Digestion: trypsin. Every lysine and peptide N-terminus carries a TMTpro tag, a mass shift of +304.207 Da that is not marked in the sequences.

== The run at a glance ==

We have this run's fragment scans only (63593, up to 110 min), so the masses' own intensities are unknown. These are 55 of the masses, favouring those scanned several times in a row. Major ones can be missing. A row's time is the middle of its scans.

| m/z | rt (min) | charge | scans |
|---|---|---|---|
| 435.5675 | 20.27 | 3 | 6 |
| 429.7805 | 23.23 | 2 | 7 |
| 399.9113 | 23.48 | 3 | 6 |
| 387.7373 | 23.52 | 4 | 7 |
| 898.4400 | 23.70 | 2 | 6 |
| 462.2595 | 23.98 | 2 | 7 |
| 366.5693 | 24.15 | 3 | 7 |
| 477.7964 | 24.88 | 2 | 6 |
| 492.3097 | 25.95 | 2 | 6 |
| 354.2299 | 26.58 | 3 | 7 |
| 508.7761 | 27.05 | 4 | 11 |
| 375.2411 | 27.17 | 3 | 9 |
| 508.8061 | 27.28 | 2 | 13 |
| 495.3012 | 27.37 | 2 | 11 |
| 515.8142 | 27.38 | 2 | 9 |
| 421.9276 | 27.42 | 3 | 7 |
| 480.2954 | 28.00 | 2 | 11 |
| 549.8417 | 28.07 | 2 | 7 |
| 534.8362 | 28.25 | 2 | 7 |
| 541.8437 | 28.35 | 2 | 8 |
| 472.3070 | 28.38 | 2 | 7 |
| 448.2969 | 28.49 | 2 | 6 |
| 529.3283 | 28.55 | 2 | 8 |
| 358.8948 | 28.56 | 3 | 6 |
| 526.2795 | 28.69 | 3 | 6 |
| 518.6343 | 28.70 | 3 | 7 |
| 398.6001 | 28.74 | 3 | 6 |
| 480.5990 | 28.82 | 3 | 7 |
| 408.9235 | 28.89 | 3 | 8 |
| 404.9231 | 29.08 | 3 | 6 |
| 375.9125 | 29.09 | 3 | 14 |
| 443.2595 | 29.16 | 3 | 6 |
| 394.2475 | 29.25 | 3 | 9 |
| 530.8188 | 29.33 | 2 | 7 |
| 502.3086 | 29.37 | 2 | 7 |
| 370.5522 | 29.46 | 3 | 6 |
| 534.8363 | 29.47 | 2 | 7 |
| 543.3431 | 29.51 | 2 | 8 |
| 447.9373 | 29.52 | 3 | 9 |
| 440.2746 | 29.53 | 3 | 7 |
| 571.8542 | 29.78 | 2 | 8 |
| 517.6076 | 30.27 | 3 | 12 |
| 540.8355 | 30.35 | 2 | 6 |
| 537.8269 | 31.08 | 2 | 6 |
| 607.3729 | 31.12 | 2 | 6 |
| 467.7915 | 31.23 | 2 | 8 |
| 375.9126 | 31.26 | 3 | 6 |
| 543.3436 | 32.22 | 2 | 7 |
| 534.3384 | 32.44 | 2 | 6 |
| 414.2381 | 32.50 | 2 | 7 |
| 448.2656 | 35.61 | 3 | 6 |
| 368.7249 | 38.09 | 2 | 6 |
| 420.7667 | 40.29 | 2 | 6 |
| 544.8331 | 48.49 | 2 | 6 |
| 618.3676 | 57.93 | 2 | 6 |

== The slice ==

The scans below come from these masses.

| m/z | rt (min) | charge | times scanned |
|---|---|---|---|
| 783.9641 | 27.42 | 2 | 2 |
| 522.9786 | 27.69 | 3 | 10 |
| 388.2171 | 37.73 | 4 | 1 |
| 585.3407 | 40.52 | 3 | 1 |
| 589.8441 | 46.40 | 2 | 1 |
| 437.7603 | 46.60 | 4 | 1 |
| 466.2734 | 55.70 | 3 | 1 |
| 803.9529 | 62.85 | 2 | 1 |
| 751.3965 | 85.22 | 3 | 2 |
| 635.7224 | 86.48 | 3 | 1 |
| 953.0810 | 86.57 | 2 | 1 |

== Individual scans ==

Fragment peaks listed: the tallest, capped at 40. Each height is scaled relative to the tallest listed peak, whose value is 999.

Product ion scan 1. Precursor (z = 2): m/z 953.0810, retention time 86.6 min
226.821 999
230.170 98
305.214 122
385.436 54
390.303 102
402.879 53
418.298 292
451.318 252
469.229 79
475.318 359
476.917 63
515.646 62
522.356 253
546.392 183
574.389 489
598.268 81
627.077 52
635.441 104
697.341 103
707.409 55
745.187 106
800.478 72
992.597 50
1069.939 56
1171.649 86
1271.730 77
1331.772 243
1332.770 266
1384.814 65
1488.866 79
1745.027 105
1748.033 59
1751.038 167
Top candidate: IGVPEIEEVIAK (almost certain)
Assignments:
226.821 999 ?
230.170 98 ?
305.214 122 tag ion
385.436 54 ?
390.303 102 a1
402.879 53 ?
418.298 292 b1
451.318 252 y1
469.229 79 int PEIE
475.318 359 b2
476.917 63 ?
515.646 62 ?
522.356 253 y2
546.392 183 a3
574.389 489 b3
598.268 81 int PEIEE
627.077 52 ?
635.441 104 y3
697.341 103 int PEIEEV
707.409 55 y10-NH3++
745.187 106 ?
800.478 72 b5
992.597 50 y6
1069.939 56 ?
1171.649 86 b8
1271.730 77 ?
1331.772 243 y9
1332.770 266 y9 M+1
1384.814 65 ?
1488.866 79 ?
1745.027 105 ?
1748.033 59 ?
1751.038 167 ?

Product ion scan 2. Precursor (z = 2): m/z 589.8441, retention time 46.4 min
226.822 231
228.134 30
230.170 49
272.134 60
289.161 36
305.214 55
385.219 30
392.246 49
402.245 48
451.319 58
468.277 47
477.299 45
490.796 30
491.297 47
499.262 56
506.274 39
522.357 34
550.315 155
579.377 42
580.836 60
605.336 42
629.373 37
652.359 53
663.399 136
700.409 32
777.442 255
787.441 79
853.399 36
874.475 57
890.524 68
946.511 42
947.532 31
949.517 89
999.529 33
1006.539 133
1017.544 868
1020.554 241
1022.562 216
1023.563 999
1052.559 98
Top candidate: SSALNIGGR (almost certain)
Assignments:
226.822 231 ?
228.134 30 int IGG
230.170 49 ?
272.134 60 y3-NH3
289.161 36 y3
305.214 55 tag ion
385.219 30 y4-NH3
392.246 49 b1
402.245 48 y4
451.319 58 ?
468.277 47 ?
477.299 45 ?
490.796 30 ?
491.297 47 ?
499.262 56 y5-NH3
506.274 39 ?
522.357 34 ?
550.315 155 b3
579.377 42 ?
580.836 60 parent-H2O++
605.336 42 ?
629.373 37 y6
652.359 53 ?
663.399 136 b4
700.409 32 y7
777.442 255 b5
787.441 79 y8
853.399 36 ?
874.475 57 ?
890.524 68 b6
946.511 42 ?
947.532 31 ?
949.517 89 ?
999.529 33 ?
1006.539 133 ?
1017.544 868 ?
1020.554 241 ?
1022.562 216 ?
1023.563 999 ?
1052.559 98 ?

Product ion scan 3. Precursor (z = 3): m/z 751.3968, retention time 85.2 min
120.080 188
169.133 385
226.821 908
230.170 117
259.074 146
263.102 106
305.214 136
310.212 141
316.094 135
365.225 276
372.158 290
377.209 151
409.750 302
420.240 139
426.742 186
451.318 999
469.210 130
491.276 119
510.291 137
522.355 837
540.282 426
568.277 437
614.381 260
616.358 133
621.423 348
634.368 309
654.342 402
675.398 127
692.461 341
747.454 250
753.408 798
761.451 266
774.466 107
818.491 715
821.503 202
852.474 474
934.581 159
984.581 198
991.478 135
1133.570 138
Top candidate: no peptide assigned

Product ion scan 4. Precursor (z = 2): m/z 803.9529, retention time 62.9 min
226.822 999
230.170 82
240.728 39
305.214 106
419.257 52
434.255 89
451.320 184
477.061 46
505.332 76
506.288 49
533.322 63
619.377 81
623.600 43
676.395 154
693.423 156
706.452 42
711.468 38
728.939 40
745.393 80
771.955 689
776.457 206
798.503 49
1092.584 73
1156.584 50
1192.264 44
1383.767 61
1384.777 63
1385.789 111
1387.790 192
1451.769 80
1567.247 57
Top candidate: EVM[Oxidation]ESFIK (highly likely)
Assignments:
226.822 999 ?
230.170 82 ?
240.728 39 ?
305.214 106 tag ion
419.257 52 ?
434.255 89 b1
451.320 184 y1
477.061 46 ?
505.332 76 a2
506.288 49 ?
533.322 63 b2
619.377 81 ?
623.600 43 ?
676.395 154 ?
693.423 156 ?
706.452 42 ?
711.468 38 y3
728.939 40 ?
745.393 80 ?
771.955 689 parent-CH4SO++
776.457 206 ?
798.503 49 y4
1092.584 73 b7-CH4SO
1156.584 50 b7
1192.264 44 ?
1383.767 61 ?
1384.777 63 ?
1385.789 111 ?
1387.790 192 ?
1451.769 80 ?
1567.247 57 ?

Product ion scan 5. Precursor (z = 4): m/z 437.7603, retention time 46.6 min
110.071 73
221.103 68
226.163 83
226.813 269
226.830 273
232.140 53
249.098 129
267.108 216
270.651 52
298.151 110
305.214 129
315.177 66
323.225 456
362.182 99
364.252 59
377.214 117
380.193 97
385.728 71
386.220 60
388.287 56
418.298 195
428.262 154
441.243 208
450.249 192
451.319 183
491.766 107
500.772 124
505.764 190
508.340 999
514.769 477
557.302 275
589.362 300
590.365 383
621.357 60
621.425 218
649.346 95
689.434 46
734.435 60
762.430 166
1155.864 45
Top candidate: EHLSQEVLGK (almost certain)
Assignments:
110.071 73 Imm-H
221.103 68 ?
226.163 83 y1++
226.813 269 ?
226.830 273 ?
232.140 53 ?
249.098 129 ?
267.108 216 ?
270.651 52 ?
298.151 110 ?
305.214 129 tag ion
315.177 66 ?
323.225 456 ?
362.182 99 ?
364.252 59 ?
377.214 117 b4-H2O++
380.193 97 ?
385.728 71 ?
386.220 60 b4++
388.287 56 ?
418.298 195 ?
428.262 154 ?
441.243 208 b5-H2O++
450.249 192 b5++
451.319 183 y1
491.766 107 ?
500.772 124 ?
505.764 190 b6-H2O++
508.340 999 y2
514.769 477 b6++
557.302 275 ?
589.362 300 y8++
590.365 383 ?
621.357 60 ?
621.425 218 y3
649.346 95 ?
689.434 46 ?
734.435 60 ?
762.430 166 ?
1155.864 45 ?

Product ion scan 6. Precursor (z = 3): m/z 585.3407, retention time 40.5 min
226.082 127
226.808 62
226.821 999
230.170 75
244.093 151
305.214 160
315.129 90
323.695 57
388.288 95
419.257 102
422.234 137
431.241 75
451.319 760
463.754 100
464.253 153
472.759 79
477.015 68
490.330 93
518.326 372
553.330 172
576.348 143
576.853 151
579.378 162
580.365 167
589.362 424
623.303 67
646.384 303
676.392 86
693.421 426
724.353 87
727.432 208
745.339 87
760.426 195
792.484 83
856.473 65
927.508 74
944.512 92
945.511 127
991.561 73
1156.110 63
Top candidate: GGVAGNTTVNQK (almost certain)
Assignments:
226.082 127 ?
226.808 62 ?
226.821 999 ?
230.170 75 ?
244.093 151 ?
305.214 160 tag ion
315.129 90 ?
323.695 57 ?
388.288 95 ?
419.257 102 b2
422.234 137 ?
431.241 75 ?
451.319 760 y1
463.754 100 ?
464.253 153 ?
472.759 79 ?
477.015 68 ?
490.330 93 a3
518.326 372 b3
553.330 172 ?
576.348 143 ?
576.853 151 ?
579.378 162 y2
580.365 167 ?
589.362 424 b4
623.303 67 ?
646.384 303 b5
676.392 86 y3-NH3
693.421 426 y3
724.353 87 ?
727.432 208 ?
745.339 87 ?
760.426 195 b6
792.484 83 y4
856.473 65 ?
927.508 74 ?
944.512 92 b8-H2O
945.511 127 ?
991.561 73 ?
1156.110 63 ?

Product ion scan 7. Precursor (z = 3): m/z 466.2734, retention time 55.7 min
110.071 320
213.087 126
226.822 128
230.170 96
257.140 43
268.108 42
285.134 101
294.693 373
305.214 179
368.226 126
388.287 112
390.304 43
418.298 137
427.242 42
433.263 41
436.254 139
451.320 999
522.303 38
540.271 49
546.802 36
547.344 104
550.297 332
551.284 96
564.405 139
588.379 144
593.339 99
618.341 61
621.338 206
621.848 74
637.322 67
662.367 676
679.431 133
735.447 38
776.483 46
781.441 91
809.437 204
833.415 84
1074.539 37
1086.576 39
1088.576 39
Top candidate: MNAPDIK (almost certain)
Assignments:
110.071 320 ?
213.087 126 ?
226.822 128 ?
230.170 96 ?
257.140 43 ?
268.108 42 ?
285.134 101 ?
294.693 373 ?
305.214 179 tag ion
368.226 126 ?
388.287 112 ?
390.304 43 ?
418.298 137 ?
427.242 42 ?
433.263 41 ?
436.254 139 b1
451.320 999 y1
522.303 38 a2
540.271 49 ?
546.802 36 ?
547.344 104 ?
550.297 332 b2
551.284 96 ?
564.405 139 y2
588.379 144 ?
593.339 99 a3
618.341 61 ?
621.338 206 b3
621.848 74 ?
637.322 67 ?
662.367 676 ?
679.431 133 y3
735.447 38 ?
776.483 46 y4
781.441 91 ?
809.437 204 ?
833.415 84 b5
1074.539 37 ?
1086.576 39 ?
1088.576 39 ?

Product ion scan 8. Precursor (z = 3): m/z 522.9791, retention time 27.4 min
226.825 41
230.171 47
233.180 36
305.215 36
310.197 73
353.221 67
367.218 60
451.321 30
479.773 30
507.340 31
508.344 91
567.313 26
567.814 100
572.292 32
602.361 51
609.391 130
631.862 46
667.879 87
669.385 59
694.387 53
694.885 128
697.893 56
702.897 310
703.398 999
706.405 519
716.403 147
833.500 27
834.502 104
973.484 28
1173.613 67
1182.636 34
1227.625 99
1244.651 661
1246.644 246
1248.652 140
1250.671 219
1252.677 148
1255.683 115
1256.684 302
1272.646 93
Top candidate: TGRNPQTGK (highly likely)
Assignments:
226.825 41 ?
230.171 47 ?
233.180 36 ?
305.215 36 tag ion
310.197 73 b3++
353.221 67 ?
367.218 60 b4++
451.321 30 y1
479.773 30 b6++
507.340 31 ?
508.344 91 y2
567.313 26 ?
567.814 100 ?
572.292 32 ?
602.361 51 b3-NH3
609.391 130 y3
631.862 46 ?
667.879 87 ?
669.385 59 ?
694.387 53 ?
694.885 128 ?
697.893 56 ?
702.897 310 ?
703.398 999 ?
706.405 519 ?
716.403 147 b4-NH3
833.500 27 ?
834.502 104 y5
973.484 28 ?
1173.613 67 ?
1182.636 34 ?
1227.625 99 ?
1244.651 661 ?
1246.644 246 ?
1248.652 140 ?
1250.671 219 ?
1252.677 148 ?
1255.683 115 ?
1256.684 302 ?
1272.646 93 ?

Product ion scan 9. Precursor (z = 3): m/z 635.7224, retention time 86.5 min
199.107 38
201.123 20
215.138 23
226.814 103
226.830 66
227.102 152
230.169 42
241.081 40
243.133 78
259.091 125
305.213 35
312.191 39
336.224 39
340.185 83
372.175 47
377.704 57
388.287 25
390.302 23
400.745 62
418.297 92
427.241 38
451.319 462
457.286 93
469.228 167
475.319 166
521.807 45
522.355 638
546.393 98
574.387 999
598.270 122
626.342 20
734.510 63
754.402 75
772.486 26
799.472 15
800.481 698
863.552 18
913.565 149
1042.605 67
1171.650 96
The same neutral mass as scan 1, at another charge and at about the same time. Shared peaks include that scan's b1, b2, b3, b5, b8, y1 and y2.
Top candidate: IGVPEIEEVIAK (almost certain)
Assignments:
199.107 38 int PE-CO
201.123 20 ?
215.138 23 int EI-CO
226.814 103 ?
226.830 66 ?
227.102 152 int PE
230.169 42 ?
241.081 40 int EE-H2O
243.133 78 int EI
259.091 125 int EE
305.213 35 tag ion
312.191 39 ?
336.224 39 ?
340.185 83 int PEI
372.175 47 int EIE
377.704 57 ?
388.287 25 ?
390.302 23 a1
400.745 62 ?
418.297 92 b1
427.241 38 ?
451.319 462 y1
457.286 93 ?
469.228 167 int PEIE
475.319 166 b2
521.807 45 ?
522.355 638 y2
546.393 98 a3
574.387 999 b3
598.270 122 int PEIEE
626.342 20 ?
734.510 63 y4
754.402 75 ?
772.486 26 a5
799.472 15 ?
800.481 698 b5
863.552 18 y5
913.565 149 b6
1042.605 67 b7
1171.650 96 b8

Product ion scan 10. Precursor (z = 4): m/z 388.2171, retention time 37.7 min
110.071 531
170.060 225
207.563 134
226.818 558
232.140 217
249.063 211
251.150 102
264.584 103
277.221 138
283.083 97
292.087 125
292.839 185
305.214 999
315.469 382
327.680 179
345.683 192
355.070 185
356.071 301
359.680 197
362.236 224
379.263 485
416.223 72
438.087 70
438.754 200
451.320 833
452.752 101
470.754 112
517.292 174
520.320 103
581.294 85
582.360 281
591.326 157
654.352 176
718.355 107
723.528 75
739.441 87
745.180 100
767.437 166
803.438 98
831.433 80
Top candidate: M[Oxidation]EHLHMK (almost certain)
Assignments:
110.071 531 Imm-H
170.060 225 ?
207.563 134 ?
226.818 558 ?
232.140 217 ?
249.063 211 ?
251.150 102 ?
264.584 103 ?
277.221 138 ?
283.083 97 ?
292.087 125 ?
292.839 185 ?
305.214 999 tag ion
315.469 382 ?
327.680 179 ?
345.683 192 ?
355.070 185 ?
356.071 301 ?
359.680 197 b3++
362.236 224 ?
379.263 485 ?
416.223 72 b4++
438.087 70 ?
438.754 200 ?
451.320 833 y1
452.752 101 ?
470.754 112 ?
517.292 174 parent+++
520.320 103 ?
581.294 85 b2
582.360 281 y2
591.326 157 ?
654.352 176 b3-CH4SO
718.355 107 b3
723.528 75 ?
739.441 87 ?
745.180 100 ?
767.437 166 b4-CH4SO
803.438 98 a4
831.433 80 b4

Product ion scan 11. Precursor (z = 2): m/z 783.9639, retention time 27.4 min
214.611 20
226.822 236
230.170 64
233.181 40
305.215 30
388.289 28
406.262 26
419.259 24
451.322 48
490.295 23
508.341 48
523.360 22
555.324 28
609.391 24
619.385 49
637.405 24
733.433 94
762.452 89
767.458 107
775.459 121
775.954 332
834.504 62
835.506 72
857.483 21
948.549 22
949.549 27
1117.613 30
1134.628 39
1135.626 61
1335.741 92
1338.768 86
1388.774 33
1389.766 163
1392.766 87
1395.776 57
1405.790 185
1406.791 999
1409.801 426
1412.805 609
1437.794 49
Same neutral mass as scan 8, in a different charge state and at about the same time. Recurring here: that scan's y1, y2, y3 and y5.
Top candidate: TGRNPQTGK (highly likely)
Assignments:
214.611 20 ?
226.822 236 ?
230.170 64 ?
233.181 40 ?
305.215 30 tag ion
388.289 28 ?
406.262 26 b1
419.259 24 ?
451.322 48 y1
490.295 23 ?
508.341 48 y2
523.360 22 ?
555.324 28 ?
609.391 24 y3
619.385 49 b3
637.405 24 ?
733.433 94 b4
762.452 89 ?
767.458 107 ?
775.459 121 parent-NH3++
775.954 332 ?
834.504 62 y5
835.506 72 ?
857.483 21 ?
948.549 22 y6
949.549 27 ?
1117.613 30 ?
1134.628 39 ?
1135.626 61 ?
1335.741 92 ?
1338.768 86 ?
1388.774 33 ?
1389.766 163 ?
1392.766 87 ?
1395.776 57 ?
1405.790 185 ?
1406.791 999 ?
1409.801 426 ?
1412.805 609 ?
1437.794 49 ?

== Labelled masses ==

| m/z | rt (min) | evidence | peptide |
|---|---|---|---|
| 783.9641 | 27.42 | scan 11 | TGRNPQTGK |
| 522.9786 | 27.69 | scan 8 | TGRNPQTGK |
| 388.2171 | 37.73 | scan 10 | M[Oxidation]EHLHMK |
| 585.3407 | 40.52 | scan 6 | GGVAGNTTVNQK |
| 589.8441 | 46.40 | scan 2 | SSALNIGGR |
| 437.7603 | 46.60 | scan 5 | EHLSQEVLGK |
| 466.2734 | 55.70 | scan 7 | MNAPDIK |
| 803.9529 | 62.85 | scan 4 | EVM[Oxidation]ESFIK |
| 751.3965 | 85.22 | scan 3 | unassigned |
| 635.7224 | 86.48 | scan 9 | IGVPEIEEVIAK |
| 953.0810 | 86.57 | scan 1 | IGVPEIEEVIAK |